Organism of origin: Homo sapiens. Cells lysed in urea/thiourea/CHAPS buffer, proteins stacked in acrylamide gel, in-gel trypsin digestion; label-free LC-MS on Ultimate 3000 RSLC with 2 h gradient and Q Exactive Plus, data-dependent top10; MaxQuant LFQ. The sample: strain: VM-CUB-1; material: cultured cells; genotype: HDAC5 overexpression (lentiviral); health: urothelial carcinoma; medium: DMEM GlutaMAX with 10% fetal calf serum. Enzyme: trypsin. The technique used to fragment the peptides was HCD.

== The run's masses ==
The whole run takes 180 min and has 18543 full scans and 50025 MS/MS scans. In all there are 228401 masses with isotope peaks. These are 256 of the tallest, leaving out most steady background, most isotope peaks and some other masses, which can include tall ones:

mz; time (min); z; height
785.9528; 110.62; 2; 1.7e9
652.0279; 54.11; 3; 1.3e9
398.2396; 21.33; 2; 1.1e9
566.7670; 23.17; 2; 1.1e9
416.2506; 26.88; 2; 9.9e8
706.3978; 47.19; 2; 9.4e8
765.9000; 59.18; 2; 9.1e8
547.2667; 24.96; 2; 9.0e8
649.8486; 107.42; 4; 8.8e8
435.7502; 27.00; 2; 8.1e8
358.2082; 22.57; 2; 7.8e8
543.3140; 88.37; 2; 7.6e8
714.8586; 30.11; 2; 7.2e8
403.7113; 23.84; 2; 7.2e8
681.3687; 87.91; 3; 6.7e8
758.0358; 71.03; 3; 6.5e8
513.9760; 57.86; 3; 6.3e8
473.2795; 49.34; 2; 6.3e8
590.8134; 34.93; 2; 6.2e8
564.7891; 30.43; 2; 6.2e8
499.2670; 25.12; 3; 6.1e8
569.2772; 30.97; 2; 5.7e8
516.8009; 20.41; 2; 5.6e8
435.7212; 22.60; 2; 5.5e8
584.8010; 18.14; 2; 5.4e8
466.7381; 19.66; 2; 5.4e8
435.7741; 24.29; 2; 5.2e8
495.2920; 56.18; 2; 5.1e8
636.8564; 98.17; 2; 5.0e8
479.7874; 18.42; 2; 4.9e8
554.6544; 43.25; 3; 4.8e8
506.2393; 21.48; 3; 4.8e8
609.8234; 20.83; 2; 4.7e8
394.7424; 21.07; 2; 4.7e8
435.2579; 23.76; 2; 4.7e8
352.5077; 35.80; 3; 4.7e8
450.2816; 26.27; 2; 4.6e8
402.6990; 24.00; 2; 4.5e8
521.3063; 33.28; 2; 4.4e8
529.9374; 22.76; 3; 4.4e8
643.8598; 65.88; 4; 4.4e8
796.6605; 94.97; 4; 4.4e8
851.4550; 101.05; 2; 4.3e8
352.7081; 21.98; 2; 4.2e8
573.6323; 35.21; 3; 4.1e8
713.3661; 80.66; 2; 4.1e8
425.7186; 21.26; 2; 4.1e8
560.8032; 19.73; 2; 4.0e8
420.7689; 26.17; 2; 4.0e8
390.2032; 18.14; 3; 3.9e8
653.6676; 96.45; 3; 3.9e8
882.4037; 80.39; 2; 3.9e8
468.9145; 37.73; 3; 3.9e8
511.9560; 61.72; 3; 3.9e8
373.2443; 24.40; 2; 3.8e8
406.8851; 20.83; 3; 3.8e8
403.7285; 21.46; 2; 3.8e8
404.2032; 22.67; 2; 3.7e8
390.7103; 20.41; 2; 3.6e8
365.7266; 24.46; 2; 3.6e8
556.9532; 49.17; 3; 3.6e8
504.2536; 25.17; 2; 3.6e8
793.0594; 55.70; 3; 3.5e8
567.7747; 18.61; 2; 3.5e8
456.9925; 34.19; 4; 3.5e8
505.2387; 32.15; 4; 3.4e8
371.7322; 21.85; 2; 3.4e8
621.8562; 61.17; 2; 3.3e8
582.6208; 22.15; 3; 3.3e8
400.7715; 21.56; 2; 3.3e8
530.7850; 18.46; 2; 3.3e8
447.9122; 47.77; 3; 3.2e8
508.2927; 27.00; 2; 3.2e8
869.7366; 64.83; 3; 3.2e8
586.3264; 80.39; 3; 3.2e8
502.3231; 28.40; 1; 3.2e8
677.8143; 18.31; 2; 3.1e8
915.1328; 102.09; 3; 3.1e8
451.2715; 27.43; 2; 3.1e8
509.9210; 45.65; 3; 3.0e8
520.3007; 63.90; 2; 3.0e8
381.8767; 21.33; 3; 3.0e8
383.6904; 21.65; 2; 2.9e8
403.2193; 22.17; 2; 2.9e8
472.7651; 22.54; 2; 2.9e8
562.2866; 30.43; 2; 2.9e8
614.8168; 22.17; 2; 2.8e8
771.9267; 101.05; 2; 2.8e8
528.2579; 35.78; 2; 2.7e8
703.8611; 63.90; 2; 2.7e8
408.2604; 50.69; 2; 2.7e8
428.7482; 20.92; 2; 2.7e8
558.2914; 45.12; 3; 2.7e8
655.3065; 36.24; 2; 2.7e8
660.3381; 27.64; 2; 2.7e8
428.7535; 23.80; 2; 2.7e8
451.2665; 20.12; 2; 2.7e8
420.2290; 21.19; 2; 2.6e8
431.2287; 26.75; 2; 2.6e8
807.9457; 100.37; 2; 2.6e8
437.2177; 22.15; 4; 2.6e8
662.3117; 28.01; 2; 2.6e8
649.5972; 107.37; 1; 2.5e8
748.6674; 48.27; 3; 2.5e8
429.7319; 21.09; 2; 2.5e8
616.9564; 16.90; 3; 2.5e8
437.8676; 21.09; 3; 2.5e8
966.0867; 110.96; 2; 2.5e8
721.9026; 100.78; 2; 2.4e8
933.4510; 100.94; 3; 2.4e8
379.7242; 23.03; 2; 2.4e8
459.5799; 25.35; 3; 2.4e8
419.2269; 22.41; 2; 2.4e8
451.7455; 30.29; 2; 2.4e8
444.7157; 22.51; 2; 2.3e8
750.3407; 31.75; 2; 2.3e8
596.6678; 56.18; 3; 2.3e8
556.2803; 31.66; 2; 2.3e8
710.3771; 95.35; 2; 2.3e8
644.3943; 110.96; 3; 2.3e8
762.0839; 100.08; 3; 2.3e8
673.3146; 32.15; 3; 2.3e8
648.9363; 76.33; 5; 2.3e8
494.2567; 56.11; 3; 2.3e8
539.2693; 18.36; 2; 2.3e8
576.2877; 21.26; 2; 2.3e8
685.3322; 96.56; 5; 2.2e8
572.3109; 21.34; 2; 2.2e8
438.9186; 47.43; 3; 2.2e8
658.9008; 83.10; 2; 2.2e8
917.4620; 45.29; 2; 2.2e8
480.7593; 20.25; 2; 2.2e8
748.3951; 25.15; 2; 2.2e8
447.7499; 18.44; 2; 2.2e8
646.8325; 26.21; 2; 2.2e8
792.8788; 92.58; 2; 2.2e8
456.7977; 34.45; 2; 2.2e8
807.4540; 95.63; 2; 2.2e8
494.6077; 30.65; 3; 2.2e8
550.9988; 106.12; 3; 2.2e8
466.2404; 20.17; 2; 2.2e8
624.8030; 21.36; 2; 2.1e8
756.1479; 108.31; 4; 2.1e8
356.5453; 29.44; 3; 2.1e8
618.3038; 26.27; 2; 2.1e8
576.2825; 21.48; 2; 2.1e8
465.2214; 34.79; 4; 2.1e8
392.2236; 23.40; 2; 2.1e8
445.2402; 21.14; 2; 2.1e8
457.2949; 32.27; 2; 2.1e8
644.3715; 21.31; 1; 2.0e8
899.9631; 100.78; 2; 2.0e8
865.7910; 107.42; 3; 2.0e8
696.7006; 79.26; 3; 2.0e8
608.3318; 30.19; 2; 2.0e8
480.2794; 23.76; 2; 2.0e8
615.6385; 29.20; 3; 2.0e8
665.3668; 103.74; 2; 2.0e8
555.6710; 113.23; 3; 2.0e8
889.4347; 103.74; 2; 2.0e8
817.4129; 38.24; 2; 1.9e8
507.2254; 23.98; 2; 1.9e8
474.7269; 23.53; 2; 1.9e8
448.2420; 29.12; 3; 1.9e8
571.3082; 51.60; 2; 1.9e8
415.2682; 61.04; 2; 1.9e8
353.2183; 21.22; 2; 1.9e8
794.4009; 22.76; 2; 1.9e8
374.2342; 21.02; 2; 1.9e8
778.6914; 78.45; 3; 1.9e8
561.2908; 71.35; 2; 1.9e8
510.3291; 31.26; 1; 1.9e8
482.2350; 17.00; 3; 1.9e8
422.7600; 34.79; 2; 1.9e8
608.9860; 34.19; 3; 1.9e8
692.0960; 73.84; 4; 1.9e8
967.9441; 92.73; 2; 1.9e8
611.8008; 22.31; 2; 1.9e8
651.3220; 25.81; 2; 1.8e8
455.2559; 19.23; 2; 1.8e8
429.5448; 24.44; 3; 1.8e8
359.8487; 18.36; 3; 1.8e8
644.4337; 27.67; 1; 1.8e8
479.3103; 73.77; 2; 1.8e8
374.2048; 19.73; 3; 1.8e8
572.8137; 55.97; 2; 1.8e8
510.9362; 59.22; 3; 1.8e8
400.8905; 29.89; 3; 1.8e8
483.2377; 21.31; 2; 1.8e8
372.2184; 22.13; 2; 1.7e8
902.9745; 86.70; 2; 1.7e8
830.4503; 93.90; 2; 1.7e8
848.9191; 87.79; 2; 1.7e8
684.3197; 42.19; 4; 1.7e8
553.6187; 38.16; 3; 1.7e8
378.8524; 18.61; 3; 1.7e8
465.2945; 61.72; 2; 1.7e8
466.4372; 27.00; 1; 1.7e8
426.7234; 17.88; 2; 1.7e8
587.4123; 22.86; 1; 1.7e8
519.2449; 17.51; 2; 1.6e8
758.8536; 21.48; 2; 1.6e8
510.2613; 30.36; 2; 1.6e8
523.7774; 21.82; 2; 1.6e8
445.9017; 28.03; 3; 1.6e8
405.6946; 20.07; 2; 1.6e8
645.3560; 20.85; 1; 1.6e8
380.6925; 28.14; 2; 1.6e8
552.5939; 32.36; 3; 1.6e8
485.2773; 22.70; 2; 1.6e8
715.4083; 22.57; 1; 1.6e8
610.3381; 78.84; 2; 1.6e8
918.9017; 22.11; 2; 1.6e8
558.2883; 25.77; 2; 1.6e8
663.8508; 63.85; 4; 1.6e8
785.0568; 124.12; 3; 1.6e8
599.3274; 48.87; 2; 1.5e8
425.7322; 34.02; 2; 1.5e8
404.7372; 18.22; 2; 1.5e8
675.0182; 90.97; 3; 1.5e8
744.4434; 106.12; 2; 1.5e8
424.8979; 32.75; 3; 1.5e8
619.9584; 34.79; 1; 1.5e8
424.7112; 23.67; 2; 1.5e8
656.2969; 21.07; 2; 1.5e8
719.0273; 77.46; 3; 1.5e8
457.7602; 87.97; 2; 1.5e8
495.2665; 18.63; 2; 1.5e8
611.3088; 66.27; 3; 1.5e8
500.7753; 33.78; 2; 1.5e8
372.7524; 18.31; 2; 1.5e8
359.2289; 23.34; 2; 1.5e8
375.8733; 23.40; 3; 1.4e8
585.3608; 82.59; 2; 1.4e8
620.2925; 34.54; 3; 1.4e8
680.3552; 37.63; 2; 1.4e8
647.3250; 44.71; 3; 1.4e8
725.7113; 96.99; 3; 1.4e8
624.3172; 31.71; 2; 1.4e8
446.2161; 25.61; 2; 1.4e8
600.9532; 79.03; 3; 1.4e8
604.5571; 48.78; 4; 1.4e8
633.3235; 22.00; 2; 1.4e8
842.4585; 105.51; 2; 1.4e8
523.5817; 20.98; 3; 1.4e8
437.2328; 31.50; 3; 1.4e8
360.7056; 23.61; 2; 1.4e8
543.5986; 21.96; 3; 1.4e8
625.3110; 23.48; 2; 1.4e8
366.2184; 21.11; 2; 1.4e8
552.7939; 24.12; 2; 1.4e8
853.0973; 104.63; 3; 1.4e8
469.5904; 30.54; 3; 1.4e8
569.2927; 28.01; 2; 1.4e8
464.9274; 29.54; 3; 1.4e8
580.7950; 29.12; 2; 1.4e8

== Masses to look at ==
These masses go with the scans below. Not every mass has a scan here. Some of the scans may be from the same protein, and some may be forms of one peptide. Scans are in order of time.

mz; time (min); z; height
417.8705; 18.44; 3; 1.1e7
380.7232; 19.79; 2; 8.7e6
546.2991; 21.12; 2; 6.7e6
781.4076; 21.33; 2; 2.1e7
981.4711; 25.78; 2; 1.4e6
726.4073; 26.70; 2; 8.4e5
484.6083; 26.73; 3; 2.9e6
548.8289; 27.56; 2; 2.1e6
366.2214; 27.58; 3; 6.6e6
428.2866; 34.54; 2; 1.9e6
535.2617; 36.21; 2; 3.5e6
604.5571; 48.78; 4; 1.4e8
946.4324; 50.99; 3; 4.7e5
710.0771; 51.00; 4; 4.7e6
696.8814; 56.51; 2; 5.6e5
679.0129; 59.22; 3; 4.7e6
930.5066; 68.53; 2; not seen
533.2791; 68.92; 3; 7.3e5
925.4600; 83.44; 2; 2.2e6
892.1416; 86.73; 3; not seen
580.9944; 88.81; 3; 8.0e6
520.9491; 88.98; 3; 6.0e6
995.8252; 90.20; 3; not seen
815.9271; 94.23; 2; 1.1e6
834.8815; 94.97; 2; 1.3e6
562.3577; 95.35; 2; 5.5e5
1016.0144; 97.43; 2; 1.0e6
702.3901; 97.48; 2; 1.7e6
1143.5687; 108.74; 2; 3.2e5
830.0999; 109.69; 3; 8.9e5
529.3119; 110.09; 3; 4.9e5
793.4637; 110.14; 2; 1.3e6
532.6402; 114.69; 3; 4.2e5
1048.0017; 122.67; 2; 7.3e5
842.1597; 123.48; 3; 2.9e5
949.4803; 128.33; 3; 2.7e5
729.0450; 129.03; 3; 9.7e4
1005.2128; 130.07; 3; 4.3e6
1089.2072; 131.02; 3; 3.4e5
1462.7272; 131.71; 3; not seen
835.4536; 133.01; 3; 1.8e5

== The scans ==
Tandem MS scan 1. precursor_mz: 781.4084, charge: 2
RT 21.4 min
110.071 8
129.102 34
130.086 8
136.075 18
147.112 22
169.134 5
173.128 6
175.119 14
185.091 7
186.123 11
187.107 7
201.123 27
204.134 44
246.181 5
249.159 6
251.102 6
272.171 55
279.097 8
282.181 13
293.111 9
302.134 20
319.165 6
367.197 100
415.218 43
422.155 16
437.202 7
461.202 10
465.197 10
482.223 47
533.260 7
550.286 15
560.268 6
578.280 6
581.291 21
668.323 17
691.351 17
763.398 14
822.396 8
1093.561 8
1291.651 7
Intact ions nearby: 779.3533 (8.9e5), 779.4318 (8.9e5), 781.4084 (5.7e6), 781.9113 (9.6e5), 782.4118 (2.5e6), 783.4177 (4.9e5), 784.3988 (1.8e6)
Peak assignments: no ion series assigned
Plausible peptides: no peptide assigned

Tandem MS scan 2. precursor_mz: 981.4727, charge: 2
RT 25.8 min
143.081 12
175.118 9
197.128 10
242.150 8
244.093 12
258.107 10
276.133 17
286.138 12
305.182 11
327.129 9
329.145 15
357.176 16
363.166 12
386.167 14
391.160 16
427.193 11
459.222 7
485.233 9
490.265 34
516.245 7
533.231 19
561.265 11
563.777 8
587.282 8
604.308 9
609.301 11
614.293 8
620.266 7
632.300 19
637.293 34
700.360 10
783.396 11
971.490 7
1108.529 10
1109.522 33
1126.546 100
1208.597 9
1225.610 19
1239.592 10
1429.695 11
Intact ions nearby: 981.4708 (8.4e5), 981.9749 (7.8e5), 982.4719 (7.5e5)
Peak assignments: no ion series assigned
Plausible peptides: no confident match

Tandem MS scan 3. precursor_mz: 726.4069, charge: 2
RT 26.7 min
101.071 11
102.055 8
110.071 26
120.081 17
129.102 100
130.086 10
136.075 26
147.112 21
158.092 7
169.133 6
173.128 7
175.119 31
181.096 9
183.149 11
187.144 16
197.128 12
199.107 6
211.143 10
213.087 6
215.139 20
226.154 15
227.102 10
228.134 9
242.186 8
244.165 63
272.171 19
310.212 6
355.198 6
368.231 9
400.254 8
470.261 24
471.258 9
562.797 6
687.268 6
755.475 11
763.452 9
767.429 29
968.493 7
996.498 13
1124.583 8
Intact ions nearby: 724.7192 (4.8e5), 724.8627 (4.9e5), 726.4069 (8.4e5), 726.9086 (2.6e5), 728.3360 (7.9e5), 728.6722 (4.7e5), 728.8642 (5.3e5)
Peak assignments: 102.06 [imm E], 129.10 [y1-H2O], 130.09 [y1-NH3], 147.11 [y1], 187.14 [a2], 197.13 [b2-H2O], 215.14 [b2], 226.15 [y2-H2O], 244.17 [y2], 310.21 [b3-H2O], 355.20 [y3-H2O], 470.26 [y4], 471.26 [int IKND], 562.80 [y10 2+], 767.43 [y7], 996.50 [y9], 1124.58 [y10]
Plausible peptides: {"ITIKNDPSLPEPK": "confident"}
Protein: Asparagine--tRNA ligase, cytoplasmic (NARS1, O43776)

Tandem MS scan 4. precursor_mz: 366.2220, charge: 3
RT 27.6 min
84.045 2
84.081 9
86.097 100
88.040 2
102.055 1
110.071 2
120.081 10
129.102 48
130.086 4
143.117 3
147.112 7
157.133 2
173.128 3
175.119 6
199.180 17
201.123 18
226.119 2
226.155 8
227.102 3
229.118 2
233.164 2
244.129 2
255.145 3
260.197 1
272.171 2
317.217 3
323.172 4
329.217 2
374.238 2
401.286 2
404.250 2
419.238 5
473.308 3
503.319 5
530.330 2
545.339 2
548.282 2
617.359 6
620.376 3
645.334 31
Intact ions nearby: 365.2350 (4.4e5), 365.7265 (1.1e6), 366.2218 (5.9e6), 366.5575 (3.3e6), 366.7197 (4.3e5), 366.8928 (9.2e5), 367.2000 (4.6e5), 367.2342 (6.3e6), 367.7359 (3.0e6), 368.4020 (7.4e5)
Peak assignments: 84.05 [imm E-H2O], 84.08 [imm K-NH3], 86.10 [imm L/I], 102.06 [imm E], 120.08 [imm F], 175.12 [y1], 199.18 [a2], 226.16 [int PK], 227.10 [int PE], 255.15 [y2-NH3], 272.17 [y2], 323.17 [y5 2+], 419.24 [y3], 548.28 [y4], 645.33 [y5]
Plausible peptides: {"IIPKPEFPR": "confident"}
Protein: Large ribosomal subunit protein uL24m (MRPL24, Q96A35)

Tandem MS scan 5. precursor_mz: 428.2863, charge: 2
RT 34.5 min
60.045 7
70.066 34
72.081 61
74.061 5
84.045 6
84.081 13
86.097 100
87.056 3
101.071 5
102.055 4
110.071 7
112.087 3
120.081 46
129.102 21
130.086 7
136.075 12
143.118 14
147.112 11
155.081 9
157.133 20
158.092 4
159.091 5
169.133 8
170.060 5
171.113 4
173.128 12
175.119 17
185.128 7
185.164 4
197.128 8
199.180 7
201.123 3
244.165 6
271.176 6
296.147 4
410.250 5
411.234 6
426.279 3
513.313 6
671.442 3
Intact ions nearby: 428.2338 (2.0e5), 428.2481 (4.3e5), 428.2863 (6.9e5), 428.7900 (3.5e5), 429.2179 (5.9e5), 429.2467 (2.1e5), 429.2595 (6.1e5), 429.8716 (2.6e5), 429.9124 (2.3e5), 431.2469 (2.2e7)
Peak assignments: 72.08 [imm V], 84.05 [imm Q-NH3], 84.08 [imm K-NH3], 86.10 [imm L/I], 101.07 [imm Q], 129.10 [y1-H2O], 130.09 [y1-NH3], 143.12 [int AV-CO], 147.11 [y1], 157.13 [a2], 171.11 [int AV], 185.13 [b2], 271.18 [y5-NH3 2+], 671.44 [y6]
Plausible peptides: {"ALLIQAVK": "tentative"}
Protein: Tumor protein p63-regulated gene 1-like protein (TPRG1L, Q5T0D9), if the peptide is right

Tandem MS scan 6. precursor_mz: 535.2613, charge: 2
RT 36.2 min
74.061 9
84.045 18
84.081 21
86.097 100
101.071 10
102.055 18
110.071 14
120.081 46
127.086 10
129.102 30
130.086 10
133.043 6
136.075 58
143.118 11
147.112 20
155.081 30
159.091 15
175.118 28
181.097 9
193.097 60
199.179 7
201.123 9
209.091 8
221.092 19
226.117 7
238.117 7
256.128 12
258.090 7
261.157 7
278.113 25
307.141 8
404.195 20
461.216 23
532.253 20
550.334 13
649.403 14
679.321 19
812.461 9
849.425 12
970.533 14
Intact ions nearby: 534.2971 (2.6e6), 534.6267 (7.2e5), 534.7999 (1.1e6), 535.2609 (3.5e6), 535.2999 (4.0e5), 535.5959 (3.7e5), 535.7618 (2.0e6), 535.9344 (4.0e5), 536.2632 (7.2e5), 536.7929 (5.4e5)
Peak assignments: 84.08 [imm K-NH3], 86.10 [imm L/I], 120.08 [imm F], 127.09 [int GP-CO], 129.10 [y1-H2O], 130.09 [y1-NH3], 133.04 [imm C(cam)], 136.08 [imm Y], 147.11 [y1], 155.08 [int GP], 193.10 [a2], 221.09 [b2], 226.12 [int AGP], 258.09 [int PC(cam)], 261.16 [int LF], 278.11 [b3], 307.14 [y2], 404.20 [y3], 461.22 [y4], 532.25 [y5], 679.32 [y6], 849.43 [y8]
Plausible peptides: {"GYGLFAGPC(cam)K": "confident"}
Protein: DNA-dependent protein kinase catalytic subunit (PRKDC, P78527)

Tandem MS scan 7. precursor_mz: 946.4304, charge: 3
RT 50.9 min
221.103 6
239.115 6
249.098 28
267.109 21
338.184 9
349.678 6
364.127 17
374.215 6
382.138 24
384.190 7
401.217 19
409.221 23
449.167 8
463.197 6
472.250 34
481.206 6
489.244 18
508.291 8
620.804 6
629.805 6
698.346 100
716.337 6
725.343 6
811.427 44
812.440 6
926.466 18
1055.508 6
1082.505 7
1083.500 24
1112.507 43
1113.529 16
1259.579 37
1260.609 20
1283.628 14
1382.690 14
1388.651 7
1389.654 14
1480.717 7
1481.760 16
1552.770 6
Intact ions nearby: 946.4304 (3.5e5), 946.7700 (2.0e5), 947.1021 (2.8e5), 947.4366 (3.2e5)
Peak assignments: 239.12 [a2], 249.10 [b2-H2O], 267.11 [b2], 349.68 [y6 2+], 364.13 [b3-H2O], 382.14 [b3], 384.19 [y3-NH3], 401.22 [y3], 449.17 [int FGED], 463.20 [b4-H2O], 472.25 [y4], 481.21 [b4], 698.35 [y6], 716.34 [b12-H2O 2+], 725.34 [b12 2+], 811.43 [y7], 926.47 [y8], 1055.51 [y9], 1112.51 [y10], 1259.58 [y11], 1388.65 [y12]
Plausible peptides: {"EHDVKKEDGTFYEFGEDIPEAPER": "confident"}
Protein: Asparagine--tRNA ligase, cytoplasmic (NARS1, O43776)

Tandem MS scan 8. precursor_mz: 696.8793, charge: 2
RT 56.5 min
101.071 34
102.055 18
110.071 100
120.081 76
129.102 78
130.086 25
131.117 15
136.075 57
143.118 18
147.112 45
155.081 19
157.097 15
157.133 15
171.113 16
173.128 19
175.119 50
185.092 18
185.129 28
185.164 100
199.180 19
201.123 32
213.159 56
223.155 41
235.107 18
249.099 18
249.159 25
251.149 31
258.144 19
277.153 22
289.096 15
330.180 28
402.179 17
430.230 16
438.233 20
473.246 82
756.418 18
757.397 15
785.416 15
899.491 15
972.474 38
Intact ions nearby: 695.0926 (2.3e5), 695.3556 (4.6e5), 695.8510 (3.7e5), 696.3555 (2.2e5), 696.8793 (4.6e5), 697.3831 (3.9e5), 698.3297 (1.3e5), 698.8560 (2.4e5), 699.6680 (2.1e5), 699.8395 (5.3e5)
Peak assignments: 101.07 [imm Q], 102.06 [imm E], 129.10 [y1-H2O], 130.09 [y1-NH3], 136.08 [imm Y], 147.11 [y1], 185.16 [a2], 213.16 [b2], 258.14 [y2-NH3], 402.18 [int LC(cam)Q], 438.23 [y3]
Plausible peptides: {"VILC(cam)QLEVYQK": "fairly confident"}
Protein: BRCA1-A complex subunit RAP80 (UIMC1, Q96RL1)

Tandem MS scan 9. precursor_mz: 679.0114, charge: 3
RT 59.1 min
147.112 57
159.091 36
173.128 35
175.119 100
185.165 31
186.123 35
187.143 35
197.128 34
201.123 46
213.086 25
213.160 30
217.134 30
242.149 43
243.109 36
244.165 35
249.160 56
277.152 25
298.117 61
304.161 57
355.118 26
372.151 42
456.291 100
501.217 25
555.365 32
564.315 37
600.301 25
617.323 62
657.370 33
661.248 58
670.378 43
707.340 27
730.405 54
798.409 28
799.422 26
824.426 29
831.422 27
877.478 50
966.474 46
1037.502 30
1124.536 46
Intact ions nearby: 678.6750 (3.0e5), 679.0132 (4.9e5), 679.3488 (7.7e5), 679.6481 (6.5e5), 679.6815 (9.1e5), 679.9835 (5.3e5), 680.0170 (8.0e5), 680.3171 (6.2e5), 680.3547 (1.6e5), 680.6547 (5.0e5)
Peak assignments: 147.11 [y1], 186.12 [b2], 372.15 [int ENQ], 600.30 [y5-NH3], 617.32 [y5], 730.41 [y6], 798.41 [b7], 877.48 [y7], 1037.50 [y8], 1124.54 [y9]
Plausible peptides: {"GKENQLQLSC(cam)FINQEVK": "confident"}
Protein: Ubiquitin carboxyl-terminal hydrolase 14 (USP14, P54578)

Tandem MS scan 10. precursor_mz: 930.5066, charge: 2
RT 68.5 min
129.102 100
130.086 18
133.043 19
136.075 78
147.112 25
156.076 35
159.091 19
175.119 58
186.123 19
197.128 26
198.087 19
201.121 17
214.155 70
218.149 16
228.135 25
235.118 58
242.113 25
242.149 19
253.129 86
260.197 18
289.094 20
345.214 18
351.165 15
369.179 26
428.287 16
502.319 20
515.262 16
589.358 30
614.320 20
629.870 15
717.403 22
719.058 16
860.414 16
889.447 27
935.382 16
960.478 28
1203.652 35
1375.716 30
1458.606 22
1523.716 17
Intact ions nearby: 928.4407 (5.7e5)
Peak assignments: 129.10 [y1-H2O], 130.09 [y1-NH3], 147.11 [y1], 214.16 [a2], 242.15 [b2], 260.20 [y2], 369.18 [b4-NH3], 502.32 [y4], 589.36 [y5], 717.40 [y6], 1203.65 [y11], 1375.72 [y13]
Plausible peptides: {"QLGSVATGSTLQQSLELK": "fairly confident"}
Protein: Gamma-tubulin complex component 2 (TUBGCP2, Q9BSJ2)

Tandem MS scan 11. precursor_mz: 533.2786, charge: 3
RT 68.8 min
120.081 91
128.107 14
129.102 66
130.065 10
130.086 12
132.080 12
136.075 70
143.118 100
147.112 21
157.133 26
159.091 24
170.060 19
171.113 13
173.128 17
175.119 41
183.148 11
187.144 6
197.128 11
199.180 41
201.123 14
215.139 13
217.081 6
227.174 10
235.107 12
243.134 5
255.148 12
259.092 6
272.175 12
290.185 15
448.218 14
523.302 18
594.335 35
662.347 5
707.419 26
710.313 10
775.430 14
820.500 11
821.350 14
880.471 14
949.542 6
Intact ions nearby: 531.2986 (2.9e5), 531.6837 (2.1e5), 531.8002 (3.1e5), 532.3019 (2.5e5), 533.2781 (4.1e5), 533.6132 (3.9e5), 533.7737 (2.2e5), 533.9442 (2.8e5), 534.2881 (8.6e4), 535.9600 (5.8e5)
Peak assignments: 120.08 [imm F], 136.08 [imm Y], 143.12 [a1], 171.11 [b1], 175.12 [y1], 199.18 [int IL-CO], 215.14 [int EI-CO], 217.08 [int SE], 227.17 [int IL], 243.13 [int EI], 259.09 [int EE], 290.19 [a2], 523.30 [y4], 594.34 [y5], 707.42 [y6], 820.50 [y7], 949.54 [y8]
Plausible peptides: {"(cam)-IFDSEEILAGYKR": "fairly confident"}
Protein: Asparagine--tRNA ligase, cytoplasmic (NARS1, O43776)

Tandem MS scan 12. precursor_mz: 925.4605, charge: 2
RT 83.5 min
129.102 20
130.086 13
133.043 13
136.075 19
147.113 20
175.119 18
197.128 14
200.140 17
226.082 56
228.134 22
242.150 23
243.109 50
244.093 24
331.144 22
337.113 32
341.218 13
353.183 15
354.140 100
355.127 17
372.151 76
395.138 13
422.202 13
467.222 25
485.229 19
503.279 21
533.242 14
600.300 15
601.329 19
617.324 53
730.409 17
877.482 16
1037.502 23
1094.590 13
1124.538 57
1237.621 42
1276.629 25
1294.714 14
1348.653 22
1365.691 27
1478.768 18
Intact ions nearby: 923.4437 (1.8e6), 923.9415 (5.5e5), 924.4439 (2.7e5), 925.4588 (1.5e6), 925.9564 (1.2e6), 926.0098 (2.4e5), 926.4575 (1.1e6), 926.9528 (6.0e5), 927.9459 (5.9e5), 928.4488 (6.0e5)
Compared with scan 9, the neutral mass is about 185.11 Da lighter. Shared peaks include that scan's y1, y5, y6, y7, y8 and y9.
Peak assignments: 129.10 [y1-H2O], 130.09 [y1-NH3], 133.04 [imm C(cam)], 147.11 [y1], 200.14 [int IN-CO], 226.08 [b2-H2O], 228.13 [int IN], 242.15 [int QL], 243.11 [int NQ], 244.09 [b2], 354.14 [b3-H2O], 355.13 [b3-NH3], 372.15 [b3], 395.14 [int SC(cam)F], 467.22 [b4-H2O], 503.28 [y4], 600.30 [y5-NH3], 617.32 [y5], 730.41 [y6], 877.48 [y7], 1037.50 [y8], 1124.54 [y9], 1237.62 [y10], 1348.65 [y11-NH3], 1365.69 [y11], 1478.77 [y12]
Plausible peptides: {"ENQLQLSC(cam)FINQEVK": "confident"}
Protein: Ubiquitin carboxyl-terminal hydrolase 14 (USP14, P54578)

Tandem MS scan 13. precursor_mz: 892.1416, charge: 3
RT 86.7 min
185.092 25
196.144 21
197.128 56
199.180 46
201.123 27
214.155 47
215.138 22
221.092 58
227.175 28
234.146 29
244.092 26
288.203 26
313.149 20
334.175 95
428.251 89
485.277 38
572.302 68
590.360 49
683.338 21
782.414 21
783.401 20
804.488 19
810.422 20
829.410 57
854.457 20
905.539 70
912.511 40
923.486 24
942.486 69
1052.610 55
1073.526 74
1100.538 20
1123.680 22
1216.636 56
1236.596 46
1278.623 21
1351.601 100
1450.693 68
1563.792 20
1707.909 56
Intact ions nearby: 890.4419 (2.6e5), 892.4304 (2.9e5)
Peak assignments: 214.16 [a2], 590.36 [y5], 804.49 [y7], 854.46 [y15 2+], 905.54 [y8], 1052.61 [y9], 1707.91 [y15]
Plausible peptides: {"QLDSTIGIHPVC(cam)AEVFTTLSVTKR picked at isotope +2": "tentative"}
Protein: Thioredoxin reductase 1, cytoplasmic (TXNRD1, Q16881), if the peptide is right

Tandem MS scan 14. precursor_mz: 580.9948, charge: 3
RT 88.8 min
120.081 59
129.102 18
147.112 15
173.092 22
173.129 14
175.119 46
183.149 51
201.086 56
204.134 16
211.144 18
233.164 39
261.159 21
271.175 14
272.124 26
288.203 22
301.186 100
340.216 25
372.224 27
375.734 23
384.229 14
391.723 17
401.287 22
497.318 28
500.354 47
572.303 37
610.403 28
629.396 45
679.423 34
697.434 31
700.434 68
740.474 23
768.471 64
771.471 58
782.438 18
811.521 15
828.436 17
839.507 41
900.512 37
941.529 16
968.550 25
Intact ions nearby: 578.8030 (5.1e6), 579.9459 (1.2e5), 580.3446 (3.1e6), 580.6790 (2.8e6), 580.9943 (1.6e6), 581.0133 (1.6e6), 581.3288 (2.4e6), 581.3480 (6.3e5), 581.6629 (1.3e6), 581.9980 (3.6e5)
Peak assignments: 120.08 [imm F], 129.10 [y1-H2O], 147.11 [y1], 204.13 [y2], 233.16 [a2], 261.16 [b2], 272.12 [int AEA], 301.19 [y3], 372.22 [y4], 391.72 [y8 2+], 572.30 [y6], 782.44 [y8], 828.44 [b7-H2O], 941.53 [b8-H2O]
Plausible peptides: {"LFLFHTSLPIAEAPGK": "fairly confident"}
Protein: Protein transport protein Sec24C (SEC24C, P53992)
Probably mixed in: RQVLLSAAEAAEVILR (3+, m/z 580.34): 175.12 [y1], 288.20 [y2], 401.29 [y3], 497.32 [b4], 500.35 [y4], 610.40 [b5], 629.40 [y5], 697.43 [b6], 700.43 [y6], 768.47 [b7], 771.47 [y7], 839.51 [b8], 900.51 [y8], 968.55 [b9]

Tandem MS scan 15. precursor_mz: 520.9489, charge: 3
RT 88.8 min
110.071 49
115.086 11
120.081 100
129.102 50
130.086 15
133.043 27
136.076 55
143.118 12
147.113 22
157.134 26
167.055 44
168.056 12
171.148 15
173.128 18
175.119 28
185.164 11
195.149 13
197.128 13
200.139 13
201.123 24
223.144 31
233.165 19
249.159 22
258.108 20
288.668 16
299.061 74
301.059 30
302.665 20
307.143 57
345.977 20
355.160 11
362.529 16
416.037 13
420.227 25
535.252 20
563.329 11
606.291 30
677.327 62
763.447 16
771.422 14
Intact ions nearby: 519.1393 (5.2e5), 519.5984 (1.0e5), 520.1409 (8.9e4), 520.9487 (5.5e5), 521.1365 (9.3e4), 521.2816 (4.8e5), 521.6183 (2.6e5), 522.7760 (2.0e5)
Peak assignments: 129.10 [y1-H2O], 130.09 [y1-NH3], 133.04 [imm C(cam)], 147.11 [y1], 258.11 [int AAD], 307.14 [y2], 355.16 [b3-H2O], 420.23 [y3], 535.25 [y4], 606.29 [y5], 677.33 [y6], 771.42 [b7]
Plausible peptides: {"EKDILTAIAADLC(cam)K": "confident"}
Protein: Aldehyde dehydrogenase family 3 member A2 (ALDH3A2, P51648)

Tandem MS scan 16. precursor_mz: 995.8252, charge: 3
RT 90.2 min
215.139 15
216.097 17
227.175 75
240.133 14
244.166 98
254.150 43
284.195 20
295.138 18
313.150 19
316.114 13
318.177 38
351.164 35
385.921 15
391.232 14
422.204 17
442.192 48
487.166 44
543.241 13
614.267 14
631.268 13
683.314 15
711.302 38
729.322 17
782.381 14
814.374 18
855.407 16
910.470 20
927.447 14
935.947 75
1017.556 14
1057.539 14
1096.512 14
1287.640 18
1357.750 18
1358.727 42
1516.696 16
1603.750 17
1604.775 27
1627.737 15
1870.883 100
Peak assignments: 216.10 [int SQ], 227.18 [b2], 244.17 [y2], 284.20 [b3], 295.14 [int PSQ-H2O], 313.15 [int PSQ], 391.23 [y3], 442.19 [int PSQE], 543.24 [int PSQET], 782.38 [y6], 910.47 [y7], 935.95 [y16 2+], 1057.54 [y8], 1516.70 [y12], 1870.88 [y16]
Plausible peptides: {"LLGTPSQETWPGISSNEEFKNYNFPK picked at isotope +2": "fairly confident"}
Protein: Cyclin-dependent kinase 17 (CDK17, Q00537)

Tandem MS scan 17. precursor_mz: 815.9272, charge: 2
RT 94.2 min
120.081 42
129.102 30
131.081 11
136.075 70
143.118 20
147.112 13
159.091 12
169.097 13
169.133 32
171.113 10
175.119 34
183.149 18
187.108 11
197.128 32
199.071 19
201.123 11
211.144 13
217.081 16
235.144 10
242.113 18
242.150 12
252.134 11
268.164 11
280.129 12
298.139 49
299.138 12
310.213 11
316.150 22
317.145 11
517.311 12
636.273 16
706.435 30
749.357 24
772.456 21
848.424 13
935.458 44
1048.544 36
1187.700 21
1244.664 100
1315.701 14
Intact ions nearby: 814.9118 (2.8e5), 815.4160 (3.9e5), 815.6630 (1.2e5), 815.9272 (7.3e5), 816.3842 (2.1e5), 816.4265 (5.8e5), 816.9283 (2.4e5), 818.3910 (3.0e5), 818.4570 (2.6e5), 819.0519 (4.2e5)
Peak assignments: 143.12 [int VA-CO], 169.10 [int AP], 169.13 [int PV-CO], 171.11 [int VA], 175.12 [y1], 187.11 [int SV], 197.13 [int PV], 199.07 [b2-H2O], 201.12 [int LS], 217.08 [b2], 268.16 [int VAP], 298.14 [b3-H2O], 310.21 [int PVL], 316.15 [b3], 636.27 [y5], 749.36 [y6], 848.42 [y7], 935.46 [y8], 1048.54 [y9], 1244.66 [y11], 1315.70 [y12]
Plausible peptides: {"ESVAPVLSVLTEC(cam)AR": "confident"}
Protein: Chaperone Ric-8A (RIC8A, Q9NPQ8)

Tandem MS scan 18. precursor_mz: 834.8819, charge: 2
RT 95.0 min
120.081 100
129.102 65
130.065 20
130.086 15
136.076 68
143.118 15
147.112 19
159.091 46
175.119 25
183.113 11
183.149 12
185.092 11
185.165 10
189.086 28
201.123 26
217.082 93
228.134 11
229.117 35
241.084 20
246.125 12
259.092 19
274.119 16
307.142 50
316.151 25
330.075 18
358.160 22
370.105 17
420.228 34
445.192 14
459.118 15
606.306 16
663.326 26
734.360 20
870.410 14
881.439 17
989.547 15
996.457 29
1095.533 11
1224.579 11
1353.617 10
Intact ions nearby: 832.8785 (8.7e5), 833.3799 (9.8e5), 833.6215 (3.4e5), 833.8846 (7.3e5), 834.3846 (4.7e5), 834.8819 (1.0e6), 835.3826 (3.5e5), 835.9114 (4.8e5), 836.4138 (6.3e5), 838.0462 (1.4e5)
Peak assignments: 120.08 [imm F], 129.10 [y1-H2O], 130.09 [y1-NH3], 147.11 [y1], 159.09 [imm W], 189.09 [a2], 201.12 [int EV-CO], 217.08 [b2], 229.12 [int EV], 241.08 [int EE-H2O], 246.13 [int LC(cam)-CO], 259.09 [int EE], 274.12 [int LC(cam)], 307.14 [y2], 316.15 [b3], 358.16 [int EVE], 420.23 [y3], 445.19 [b4], 606.31 [y4], 663.33 [y5], 734.36 [y6], 881.44 [y7], 996.46 [y8], 1095.53 [y9], 1224.58 [y10], 1353.62 [y11]
Plausible peptides: {"SEVEEVDFAGWLC(cam)K": "confident"}
Protein: Dual specificity mitogen-activated protein kinase kinase 2 (MAP2K2, P36507)

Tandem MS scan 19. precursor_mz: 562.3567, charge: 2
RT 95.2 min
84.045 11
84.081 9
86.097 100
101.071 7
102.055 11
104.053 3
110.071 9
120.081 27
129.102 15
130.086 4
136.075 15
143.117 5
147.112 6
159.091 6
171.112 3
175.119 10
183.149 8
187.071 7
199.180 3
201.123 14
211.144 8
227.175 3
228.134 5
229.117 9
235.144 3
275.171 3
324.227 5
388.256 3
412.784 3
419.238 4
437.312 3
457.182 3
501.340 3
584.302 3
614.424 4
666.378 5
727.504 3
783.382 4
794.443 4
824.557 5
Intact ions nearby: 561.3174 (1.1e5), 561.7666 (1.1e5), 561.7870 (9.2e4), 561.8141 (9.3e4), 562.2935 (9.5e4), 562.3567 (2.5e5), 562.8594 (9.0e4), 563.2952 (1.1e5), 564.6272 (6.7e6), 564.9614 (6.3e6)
Peak assignments: 84.05 [imm E-H2O], 84.08 [imm K-NH3], 86.10 [imm L/I], 102.06 [a1], 129.10 [y1-H2O], 130.09 [y1-NH3], 143.12 [int GI-CO], 147.11 [y1], 171.11 [int GI], 183.15 [int IP-CO], 187.07 [b2], 199.18 [int LI-CO], 211.14 [int IP], 227.18 [int LI], 275.17 [y3], 324.23 [int IPL], 388.26 [y4], 412.78 [y8 2+], 437.31 [int IPLI], 501.34 [y5], 614.42 [y6], 727.50 [y7], 824.56 [y8]
Plausible peptides: {"EGIPLIILAGK": "confident"}
Protein: Iron-responsive element-binding protein 2 (IREB2, P48200)

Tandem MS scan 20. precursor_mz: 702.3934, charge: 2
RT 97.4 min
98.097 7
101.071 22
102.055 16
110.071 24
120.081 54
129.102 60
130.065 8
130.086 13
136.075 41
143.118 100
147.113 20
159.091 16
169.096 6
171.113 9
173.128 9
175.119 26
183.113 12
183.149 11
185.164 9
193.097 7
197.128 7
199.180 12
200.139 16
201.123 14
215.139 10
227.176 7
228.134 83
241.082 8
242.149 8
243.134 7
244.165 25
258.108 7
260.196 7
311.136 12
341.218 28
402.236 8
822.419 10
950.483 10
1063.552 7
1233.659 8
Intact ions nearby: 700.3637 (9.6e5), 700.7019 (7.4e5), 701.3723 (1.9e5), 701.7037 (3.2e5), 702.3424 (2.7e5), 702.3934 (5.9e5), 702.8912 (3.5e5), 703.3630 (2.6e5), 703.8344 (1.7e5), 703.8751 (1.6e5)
Peak assignments: 101.07 [imm Q], 120.08 [imm F], 129.10 [y1-H2O], 130.09 [y1-NH3], 143.12 [a1], 147.11 [y1], 169.10 [int AP], 171.11 [b1], 173.13 [int LS-CO], 183.11 [int LS-H2O], 199.18 [int LI-CO], 200.14 [a2], 201.12 [int LS], 227.18 [int LI], 228.13 [b2], 242.15 [int IQ], 244.17 [y2], 341.22 [b3], 402.24 [y4], 822.42 [y7], 950.48 [y8], 1063.55 [y9], 1233.66 [y11]
Plausible peptides: {"(cam)-IGLIQFC(cam)LSAPK": "fairly confident"}
Protein: T-complex protein 1 subunit delta (CCT4, P50991)

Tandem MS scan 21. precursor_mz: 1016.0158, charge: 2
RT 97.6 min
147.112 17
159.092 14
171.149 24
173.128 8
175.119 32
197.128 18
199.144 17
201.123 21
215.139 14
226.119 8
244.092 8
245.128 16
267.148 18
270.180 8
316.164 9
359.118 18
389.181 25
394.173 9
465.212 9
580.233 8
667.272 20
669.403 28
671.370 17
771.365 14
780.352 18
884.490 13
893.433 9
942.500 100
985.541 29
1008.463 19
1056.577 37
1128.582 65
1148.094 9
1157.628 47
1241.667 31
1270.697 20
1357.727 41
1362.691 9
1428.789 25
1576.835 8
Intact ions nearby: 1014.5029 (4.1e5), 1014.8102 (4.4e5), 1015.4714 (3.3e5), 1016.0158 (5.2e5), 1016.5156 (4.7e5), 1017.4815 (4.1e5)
Peak assignments: 175.12 [y1], 316.16 [int PFA], 359.12 [b3], 669.40 [y7], 884.49 [y9], 985.54 [y10], 1056.58 [y11], 1157.63 [y12], 1270.70 [y13], 1357.73 [y14], 1428.79 [y15]
Plausible peptides: {"DENPFASLTATSQPIAAAAR": "confident"}
Protein: Ubiquitin conjugation factor E4 B (UBE4B, O95155)

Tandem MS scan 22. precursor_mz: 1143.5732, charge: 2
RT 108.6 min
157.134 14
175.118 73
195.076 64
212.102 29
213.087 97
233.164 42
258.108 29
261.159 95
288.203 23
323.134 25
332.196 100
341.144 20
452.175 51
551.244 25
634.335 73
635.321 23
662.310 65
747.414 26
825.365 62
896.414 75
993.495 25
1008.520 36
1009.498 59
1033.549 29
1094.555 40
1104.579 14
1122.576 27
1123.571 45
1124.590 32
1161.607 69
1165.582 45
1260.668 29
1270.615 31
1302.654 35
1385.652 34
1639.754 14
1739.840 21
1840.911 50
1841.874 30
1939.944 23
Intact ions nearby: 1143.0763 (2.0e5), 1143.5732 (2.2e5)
Peak assignments: 233.16 [a2], 261.16 [b2], 332.20 [b3], 662.31 [y6], 825.37 [y7], 896.41 [y8], 1009.50 [y9], 1104.58 [y10-H2O], 1122.58 [y10], 1639.75 [y14], 1841.87 [y16]
Plausible peptides: {"FLAITTDC(cam)LQ(deam)LLAYGNQESK": "tentative", "FLAITTDC(cam)LQ(deam)ILAYGNQESK": "doubtful", "FLAITTDC(cam)LQLLAYGNQESK picked at isotope +1": "doubtful"}
Protein: Junction plakoglobin (JUP, P14923) (or a close relative)

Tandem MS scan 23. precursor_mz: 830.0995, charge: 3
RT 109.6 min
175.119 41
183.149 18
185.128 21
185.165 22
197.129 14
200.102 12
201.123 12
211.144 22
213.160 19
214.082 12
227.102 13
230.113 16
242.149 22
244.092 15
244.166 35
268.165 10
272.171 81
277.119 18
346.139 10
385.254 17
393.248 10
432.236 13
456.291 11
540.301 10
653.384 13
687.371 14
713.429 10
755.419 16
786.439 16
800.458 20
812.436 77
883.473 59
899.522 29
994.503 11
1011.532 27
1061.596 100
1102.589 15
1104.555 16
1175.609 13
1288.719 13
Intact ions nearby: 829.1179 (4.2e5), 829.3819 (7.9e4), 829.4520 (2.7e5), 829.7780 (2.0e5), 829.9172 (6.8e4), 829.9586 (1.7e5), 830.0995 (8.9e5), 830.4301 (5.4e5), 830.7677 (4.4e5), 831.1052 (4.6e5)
Peak assignments: 175.12 [y1], 183.15 [a2], 185.13 [int AL], 200.10 [int AQ], 201.12 [int IS], 211.14 [b2], 272.17 [y2], 277.12 [int EF], 385.25 [y3], 393.25 [b4-H2O], 456.29 [y4], 540.30 [int PISIE], 653.38 [b6], 687.37 [int PISIEF], 755.42 [y7], 800.46 [b7], 812.44 [y8], 883.47 [y9], 899.52 [b8], 994.50 [y10-NH3], 1011.53 [y10]
Plausible peptides: {"IPISIEFVFESGSAQAGGNQALPR": "confident"}
Protein: Mannosyl-oligosaccharide glucosidase (MOGS, Q13724)

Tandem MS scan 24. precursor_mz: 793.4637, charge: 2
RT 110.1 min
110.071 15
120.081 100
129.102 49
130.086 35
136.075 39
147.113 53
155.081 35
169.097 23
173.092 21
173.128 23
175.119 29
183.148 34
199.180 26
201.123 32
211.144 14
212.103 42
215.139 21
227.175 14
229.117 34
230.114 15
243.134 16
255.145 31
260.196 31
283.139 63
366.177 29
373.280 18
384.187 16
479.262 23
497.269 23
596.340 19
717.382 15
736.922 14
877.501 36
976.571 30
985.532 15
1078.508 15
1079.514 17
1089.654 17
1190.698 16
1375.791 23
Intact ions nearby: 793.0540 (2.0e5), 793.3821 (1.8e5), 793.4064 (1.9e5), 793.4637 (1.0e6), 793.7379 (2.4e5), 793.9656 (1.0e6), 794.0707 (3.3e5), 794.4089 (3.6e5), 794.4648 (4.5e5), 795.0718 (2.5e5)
Peak assignments: 120.08 [imm F], 129.10 [y1-H2O], 130.09 [y1-NH3], 147.11 [y1], 155.08 [int PG], 173.09 [int AT], 183.15 [a2], 199.18 [int LL-CO], 201.12 [int EV-CO], 211.14 [b2], 212.10 [int PGG], 215.14 [int TL], 227.18 [int LL], 229.12 [int EV], 230.11 [int GAT], 243.13 [int EL], 260.20 [y2], 283.14 [int PGGA], 373.28 [y3], 384.19 [int PGGAT], 479.26 [b6-H2O], 497.27 [b6], 736.92 [y14 2+], 877.50 [y7], 976.57 [y8], 985.53 [b10], 1089.65 [y9], 1190.70 [y10], 1375.79 [y13]
Plausible peptides: {"IPGGATLVFEVELLK": "confident"}
Protein: Peptidyl-prolyl cis-trans isomerase FKBP2 (FKBP2, P26885)

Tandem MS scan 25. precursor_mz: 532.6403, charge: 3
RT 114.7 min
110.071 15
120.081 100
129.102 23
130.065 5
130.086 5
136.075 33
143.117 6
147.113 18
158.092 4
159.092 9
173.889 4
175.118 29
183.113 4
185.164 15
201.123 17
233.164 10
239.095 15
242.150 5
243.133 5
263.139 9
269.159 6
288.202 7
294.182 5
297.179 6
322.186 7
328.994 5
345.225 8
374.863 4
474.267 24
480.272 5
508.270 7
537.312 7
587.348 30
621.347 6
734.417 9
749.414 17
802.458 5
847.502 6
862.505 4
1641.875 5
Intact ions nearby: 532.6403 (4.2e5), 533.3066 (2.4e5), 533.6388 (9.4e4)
Peak assignments: 110.07 [imm H], 120.08 [imm F], 158.09 [y1-NH3], 159.09 [imm W], 175.12 [y1], 242.15 [int LQ], 243.13 [int LE], 288.20 [y2], 294.18 [y5 2+], 322.19 [b3], 345.23 [y3], 474.27 [y4], 480.27 [a4], 508.27 [b4], 587.35 [y5], 621.35 [b5], 734.42 [y6], 749.41 [b6], 847.50 [y7], 862.51 [b7]
Plausible peptides: {"ALHWLQLFLEGLR": "confident"}
Protein: Ceramide-1-phosphate transfer protein (CPTP, Q5TA50)

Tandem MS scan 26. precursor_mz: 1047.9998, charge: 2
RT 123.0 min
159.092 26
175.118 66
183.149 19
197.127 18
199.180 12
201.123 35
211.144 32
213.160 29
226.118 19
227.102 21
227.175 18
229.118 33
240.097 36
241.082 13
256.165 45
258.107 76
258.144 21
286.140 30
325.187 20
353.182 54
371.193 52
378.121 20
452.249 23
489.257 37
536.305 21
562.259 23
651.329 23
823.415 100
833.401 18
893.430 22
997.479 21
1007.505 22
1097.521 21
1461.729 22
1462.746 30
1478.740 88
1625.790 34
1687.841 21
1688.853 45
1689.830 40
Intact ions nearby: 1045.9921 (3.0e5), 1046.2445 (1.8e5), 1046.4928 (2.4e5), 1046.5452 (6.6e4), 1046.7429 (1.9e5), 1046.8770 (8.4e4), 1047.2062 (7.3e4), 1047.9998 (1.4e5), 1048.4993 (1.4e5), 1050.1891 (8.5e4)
Peak assignments: 159.09 [imm W], 240.10 [b2-H2O], 241.08 [b2-NH3], 258.11 [b2], 258.14 [y2-H2O], 353.18 [b3-H2O], 371.19 [b3], 452.25 [b4-H2O], 536.31 [y4], 651.33 [y5]
Plausible peptides: {"EQLVLDC(cam)SAEWLDFLEK": "fairly confident"}
Protein: DNA mismatch repair protein Msh3 (MSH3, P20585)

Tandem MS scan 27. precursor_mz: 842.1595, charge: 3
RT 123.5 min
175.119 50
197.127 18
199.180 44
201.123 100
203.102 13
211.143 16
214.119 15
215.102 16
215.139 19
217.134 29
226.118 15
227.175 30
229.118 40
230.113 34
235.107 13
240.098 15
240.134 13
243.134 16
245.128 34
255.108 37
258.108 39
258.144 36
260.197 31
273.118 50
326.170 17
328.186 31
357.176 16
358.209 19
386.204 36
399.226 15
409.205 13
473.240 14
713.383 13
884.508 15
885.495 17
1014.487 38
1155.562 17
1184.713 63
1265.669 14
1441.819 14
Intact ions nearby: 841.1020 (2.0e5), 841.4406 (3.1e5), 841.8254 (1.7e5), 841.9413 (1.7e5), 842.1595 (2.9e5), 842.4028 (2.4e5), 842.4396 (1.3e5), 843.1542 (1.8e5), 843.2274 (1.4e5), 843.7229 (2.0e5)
Peak assignments: 240.13 [int ISG-H2O], 245.13 [a3], 255.11 [b3-H2O], 258.14 [int ISG], 260.20 [y2], 273.12 [b3], 357.18 [int NLE], 358.21 [a4], 386.20 [b4], 884.51 [y16 2+], 1184.71 [y11], 1441.82 [y13]
Plausible peptides: {"GSQIISGIVNLEKPVIC(cam)SLAAIIK picked at isotope +1": "fairly confident"}
Protein: DNA mismatch repair protein Msh3 (MSH3, P20585)

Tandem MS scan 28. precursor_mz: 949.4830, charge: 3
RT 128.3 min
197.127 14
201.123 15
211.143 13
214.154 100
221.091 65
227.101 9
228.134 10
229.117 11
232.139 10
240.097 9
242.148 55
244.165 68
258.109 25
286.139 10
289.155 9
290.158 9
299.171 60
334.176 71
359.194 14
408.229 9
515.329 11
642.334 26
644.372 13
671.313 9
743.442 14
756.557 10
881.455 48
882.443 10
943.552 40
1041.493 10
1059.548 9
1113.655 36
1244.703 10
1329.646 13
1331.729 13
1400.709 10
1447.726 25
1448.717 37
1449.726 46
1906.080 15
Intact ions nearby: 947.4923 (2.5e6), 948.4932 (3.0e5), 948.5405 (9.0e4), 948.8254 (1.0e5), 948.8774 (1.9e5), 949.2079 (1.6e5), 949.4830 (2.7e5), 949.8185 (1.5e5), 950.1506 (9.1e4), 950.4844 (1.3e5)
Peak assignments: 214.15 [a2], 228.13 [int AVG], 232.14 [y2], 242.15 [b2], 299.17 [b3], 515.33 [y5], 644.37 [y6], 743.44 [y7], 943.55 [y9], 1113.66 [y11], 1244.70 [y12], 1329.65 [b12], 1331.73 [y13]
Plausible peptides: {"LQGTHYSVQSDIWSMGLSLVELAVGR": "fairly confident"}
Protein: Dual specificity mitogen-activated protein kinase kinase 2 (MAP2K2, P36507)

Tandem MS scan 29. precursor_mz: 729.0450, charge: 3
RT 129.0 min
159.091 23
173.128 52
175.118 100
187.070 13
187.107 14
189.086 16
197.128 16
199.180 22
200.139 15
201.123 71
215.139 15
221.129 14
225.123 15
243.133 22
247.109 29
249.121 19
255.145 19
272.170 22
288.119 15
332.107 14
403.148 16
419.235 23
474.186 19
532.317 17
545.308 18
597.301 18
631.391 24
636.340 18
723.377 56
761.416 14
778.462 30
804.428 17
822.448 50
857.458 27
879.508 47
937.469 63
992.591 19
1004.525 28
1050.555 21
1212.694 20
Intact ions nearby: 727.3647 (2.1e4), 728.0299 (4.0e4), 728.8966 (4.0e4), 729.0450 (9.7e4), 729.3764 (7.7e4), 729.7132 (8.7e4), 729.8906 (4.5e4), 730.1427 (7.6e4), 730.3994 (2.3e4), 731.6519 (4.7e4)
Peak assignments: 175.12 [y1], 597.30 [b6], 636.34 [y5], 723.38 [y6], 804.43 [y7-H2O], 822.45 [y7], 857.46 [b8], 937.47 [y8], 1004.53 [b9], 1050.56 [y9]
Plausible peptides: {"FPSPPAFIFMIDVSYNAIR": "confident"}
Protein: Protein transport protein Sec24C (SEC24C, P53992)

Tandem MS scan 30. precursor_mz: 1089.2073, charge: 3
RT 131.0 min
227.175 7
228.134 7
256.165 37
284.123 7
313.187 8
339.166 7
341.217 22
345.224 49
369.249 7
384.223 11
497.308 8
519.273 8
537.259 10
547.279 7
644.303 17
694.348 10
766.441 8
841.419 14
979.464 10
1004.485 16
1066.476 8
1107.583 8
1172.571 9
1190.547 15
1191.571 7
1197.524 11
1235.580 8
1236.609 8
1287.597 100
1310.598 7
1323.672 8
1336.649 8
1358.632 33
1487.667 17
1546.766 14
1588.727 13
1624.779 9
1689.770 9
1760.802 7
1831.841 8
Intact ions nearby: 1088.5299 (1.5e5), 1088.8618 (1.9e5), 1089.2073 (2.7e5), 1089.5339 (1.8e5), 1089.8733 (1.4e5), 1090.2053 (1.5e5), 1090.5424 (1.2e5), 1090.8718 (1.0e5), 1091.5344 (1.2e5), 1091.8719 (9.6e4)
Peak assignments: 227.18 [int LL], 256.17 [b3], 284.12 [int PGE], 313.19 [int ALGA], 339.17 [y6-NH3 2+], 345.22 [y3], 369.25 [b4], 497.31 [b6], 547.28 [y5], 644.30 [y11 2+], 694.35 [y6], 766.44 [b9-H2O], 841.42 [y7], 1004.49 [y8], 1190.55 [y10], 1287.60 [y11], 1358.63 [y12], 1487.67 [y13], 1588.73 [y14], 1689.77 [y15], 1760.80 [y16], 1831.84 [y17]
Plausible peptides: {"ALALGASTVMM(ox)GSLLAATTEAPGEYFFSDGIR picked at isotope +2": "tentative", "ALALGASTVM(ox)MGSLLAATTEAPGEYFFSDGIR picked at isotope +2": "tentative"}
The fragments leave the site open.
Protein: Inosine-5'-monophosphate dehydrogenase 2 (IMPDH2, P12268)

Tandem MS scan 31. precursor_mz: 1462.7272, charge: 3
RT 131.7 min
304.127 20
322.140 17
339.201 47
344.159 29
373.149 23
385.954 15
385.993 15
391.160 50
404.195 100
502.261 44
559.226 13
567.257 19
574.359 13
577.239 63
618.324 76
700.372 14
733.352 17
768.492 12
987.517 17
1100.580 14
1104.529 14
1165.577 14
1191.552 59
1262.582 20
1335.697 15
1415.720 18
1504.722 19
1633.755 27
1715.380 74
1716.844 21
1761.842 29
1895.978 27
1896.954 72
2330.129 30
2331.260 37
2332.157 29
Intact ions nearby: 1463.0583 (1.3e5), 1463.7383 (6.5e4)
Peak assignments: 304.13 [b3-H2O], 322.14 [b3], 339.20 [int PQL], 391.16 [b4-H2O], 404.20 [y3], 502.26 [int YPQL], 577.24 [b5-H2O], 618.32 [y5], 733.35 [y6], 1104.53 [y9], 1165.58 [y21 2+], 1191.55 [y10], 1262.58 [y11], 1504.72 [y13], 1633.76 [y14], 1715.38 [y31 2+], 1761.84 [y15], 1895.98 [y34 2+]
Plausible peptides: {"AYSSWPTYPQLYVSGELIGGLDIIKELEASEELDTIC(cam)PK picked at isotope +1": "fairly confident"}
Protein: Glutaredoxin-3 (GLRX3, O76003)

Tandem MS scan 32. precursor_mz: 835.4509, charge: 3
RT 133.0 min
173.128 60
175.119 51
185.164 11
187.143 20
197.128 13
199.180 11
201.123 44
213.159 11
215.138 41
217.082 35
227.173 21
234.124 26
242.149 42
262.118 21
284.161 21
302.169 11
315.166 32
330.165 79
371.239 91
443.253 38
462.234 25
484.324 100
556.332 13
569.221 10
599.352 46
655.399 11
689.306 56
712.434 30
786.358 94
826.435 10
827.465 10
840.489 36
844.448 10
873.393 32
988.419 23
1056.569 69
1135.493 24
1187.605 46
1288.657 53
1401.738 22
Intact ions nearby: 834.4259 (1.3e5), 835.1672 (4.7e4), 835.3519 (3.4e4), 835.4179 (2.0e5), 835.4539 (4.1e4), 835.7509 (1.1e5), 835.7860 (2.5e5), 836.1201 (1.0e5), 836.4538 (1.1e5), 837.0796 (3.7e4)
Peak assignments: 173.13 [a2], 175.12 [y1], 187.14 [int TL-CO], 197.13 [int PV], 199.18 [int LL-CO], 201.12 [b2], 215.14 [int TL], 227.17 [int LL], 234.12 [int NF-CO], 242.15 [int LQ], 262.12 [int NF], 284.16 [int STL-H2O], 302.17 [int STL], 315.17 [b3], 371.24 [y3], 462.23 [b4], 484.32 [y4], 599.35 [y5], 712.43 [y6], 840.49 [y7], 844.45 [b8-H2O], 1056.57 [y9], 1187.61 [y10], 1288.66 [y11], 1401.74 [y12]
Plausible peptides: {"SLNFVSTLLQITMSEQLDLPVR": "confident"}
Protein: Importin-7 (IPO7, O95373)
Probably mixed in: TDLLIVLSDVEGLFDSPPGSDDAK (3+, m/z 835.08): 217.08 [b2], 330.17 [b3], 443.25 [b4], 556.33 [b5], 655.40 [b6], 689.31 [y7], 786.36 [y8], 873.39 [y9], 988.42 [y10], 1135.49 [y11]

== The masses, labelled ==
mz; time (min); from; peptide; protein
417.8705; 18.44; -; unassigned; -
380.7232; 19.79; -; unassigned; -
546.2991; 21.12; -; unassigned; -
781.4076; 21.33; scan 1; unassigned; -
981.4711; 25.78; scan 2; unassigned; -
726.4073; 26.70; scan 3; ITIKNDPSLPEPK; NARS1
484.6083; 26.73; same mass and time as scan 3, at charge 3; ITIKNDPSLPEPK; NARS1
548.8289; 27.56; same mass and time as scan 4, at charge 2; IIPKPEFPR; MRPL24
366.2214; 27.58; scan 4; IIPKPEFPR; MRPL24
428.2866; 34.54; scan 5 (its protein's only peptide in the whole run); ALLIQAVK (only a guess); TPRG1L, if the peptide is right (rests on one peptide)
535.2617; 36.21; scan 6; GYGLFAGPC(cam)K; PRKDC
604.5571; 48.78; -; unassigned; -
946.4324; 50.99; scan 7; EHDVKKEDGTFYEFGEDIPEAPER; NARS1
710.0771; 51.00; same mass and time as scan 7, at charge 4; EHDVKKEDGTFYEFGEDIPEAPER; NARS1
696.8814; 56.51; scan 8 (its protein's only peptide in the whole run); VILC(cam)QLEVYQK; UIMC1 (rests on one peptide)
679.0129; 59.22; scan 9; GKENQLQLSC(cam)FINQEVK; USP14
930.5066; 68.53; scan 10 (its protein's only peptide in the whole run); QLGSVATGSTLQQSLELK; TUBGCP2 (rests on one peptide)
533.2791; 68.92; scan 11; (cam)-IFDSEEILAGYKR; NARS1
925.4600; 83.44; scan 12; ENQLQLSC(cam)FINQEVK; USP14
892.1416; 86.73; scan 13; QLDSTIGIHPVC(cam)AEVFTTLSVTKR picked at isotope +2 (uncertain); TXNRD1, if the peptide is right
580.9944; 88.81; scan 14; LFLFHTSLPIAEAPGK; SEC24C
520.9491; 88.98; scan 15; EKDILTAIAADLC(cam)K; ALDH3A2
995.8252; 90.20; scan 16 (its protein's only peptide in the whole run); LLGTPSQETWPGISSNEEFKNYNFPK picked at isotope +2; CDK17 (rests on one peptide)
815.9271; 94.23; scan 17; ESVAPVLSVLTEC(cam)AR; RIC8A
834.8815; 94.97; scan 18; SEVEEVDFAGWLC(cam)K; MAP2K2
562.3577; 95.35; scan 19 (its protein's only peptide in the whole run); EGIPLIILAGK; IREB2 (rests on one peptide)
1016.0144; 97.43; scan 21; DENPFASLTATSQPIAAAAR; UBE4B
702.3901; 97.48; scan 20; (cam)-IGLIQFC(cam)LSAPK; CCT4
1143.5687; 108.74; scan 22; FLAITTDC(cam)LQ(deam)LLAYGNQESK (I or L uncertain); JUP (or a close relative)
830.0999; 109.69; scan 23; IPISIEFVFESGSAQAGGNQALPR; MOGS
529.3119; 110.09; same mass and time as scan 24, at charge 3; IPGGATLVFEVELLK; FKBP2
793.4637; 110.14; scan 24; IPGGATLVFEVELLK; FKBP2
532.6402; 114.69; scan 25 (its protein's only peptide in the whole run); ALHWLQLFLEGLR; CPTP (rests on one peptide)
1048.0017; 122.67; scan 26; EQLVLDC(cam)SAEWLDFLEK; MSH3
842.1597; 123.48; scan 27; GSQIISGIVNLEKPVIC(cam)SLAAIIK picked at isotope +1; MSH3
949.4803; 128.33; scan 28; LQGTHYSVQSDIWSMGLSLVELAVGR; MAP2K2
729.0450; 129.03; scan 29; FPSPPAFIFMIDVSYNAIR; SEC24C
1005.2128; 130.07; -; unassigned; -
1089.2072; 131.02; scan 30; ALALGASTVMM(ox)GSLLAATTEAPGEYFFSDGIR picked at isotope +2 (site uncertain); IMPDH2
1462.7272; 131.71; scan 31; AYSSWPTYPQLYVSGELIGGLDIIKELEASEELDTIC(cam)PK picked at isotope +1; GLRX3
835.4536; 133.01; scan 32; SLNFVSTLLQITMSEQLDLPVR; IPO7

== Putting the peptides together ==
- Scans 3, 7 and 11: 3 peptides of Asparagine--tRNA ligase, cytoplasmic (NARS1, O43776). These scans cover residues 101-113, 402-425 and 479-491 of its 548 residues.
- Scans 9 and 12: 2 peptides of Ubiquitin carboxyl-terminal hydrolase 14 (USP14, P54578). These scans cover residues 268-284 of its 494 residues.
- Scans 14 and 29: 2 peptides of Protein transport protein Sec24C (SEC24C, P53992). These scans cover residues 498-516 and 639-654 of its 1094 residues.
- Scans 18 and 28: 2 peptides of Dual specificity mitogen-activated protein kinase kinase 2 (MAP2K2, P36507). These scans cover residues 239-264 and 372-385 of its 400 residues.
- Scans 26 and 27: 2 peptides of DNA mismatch repair protein Msh3 (MSH3, P20585). These scans cover residues 485-508 and 797-813 of its 1137 residues.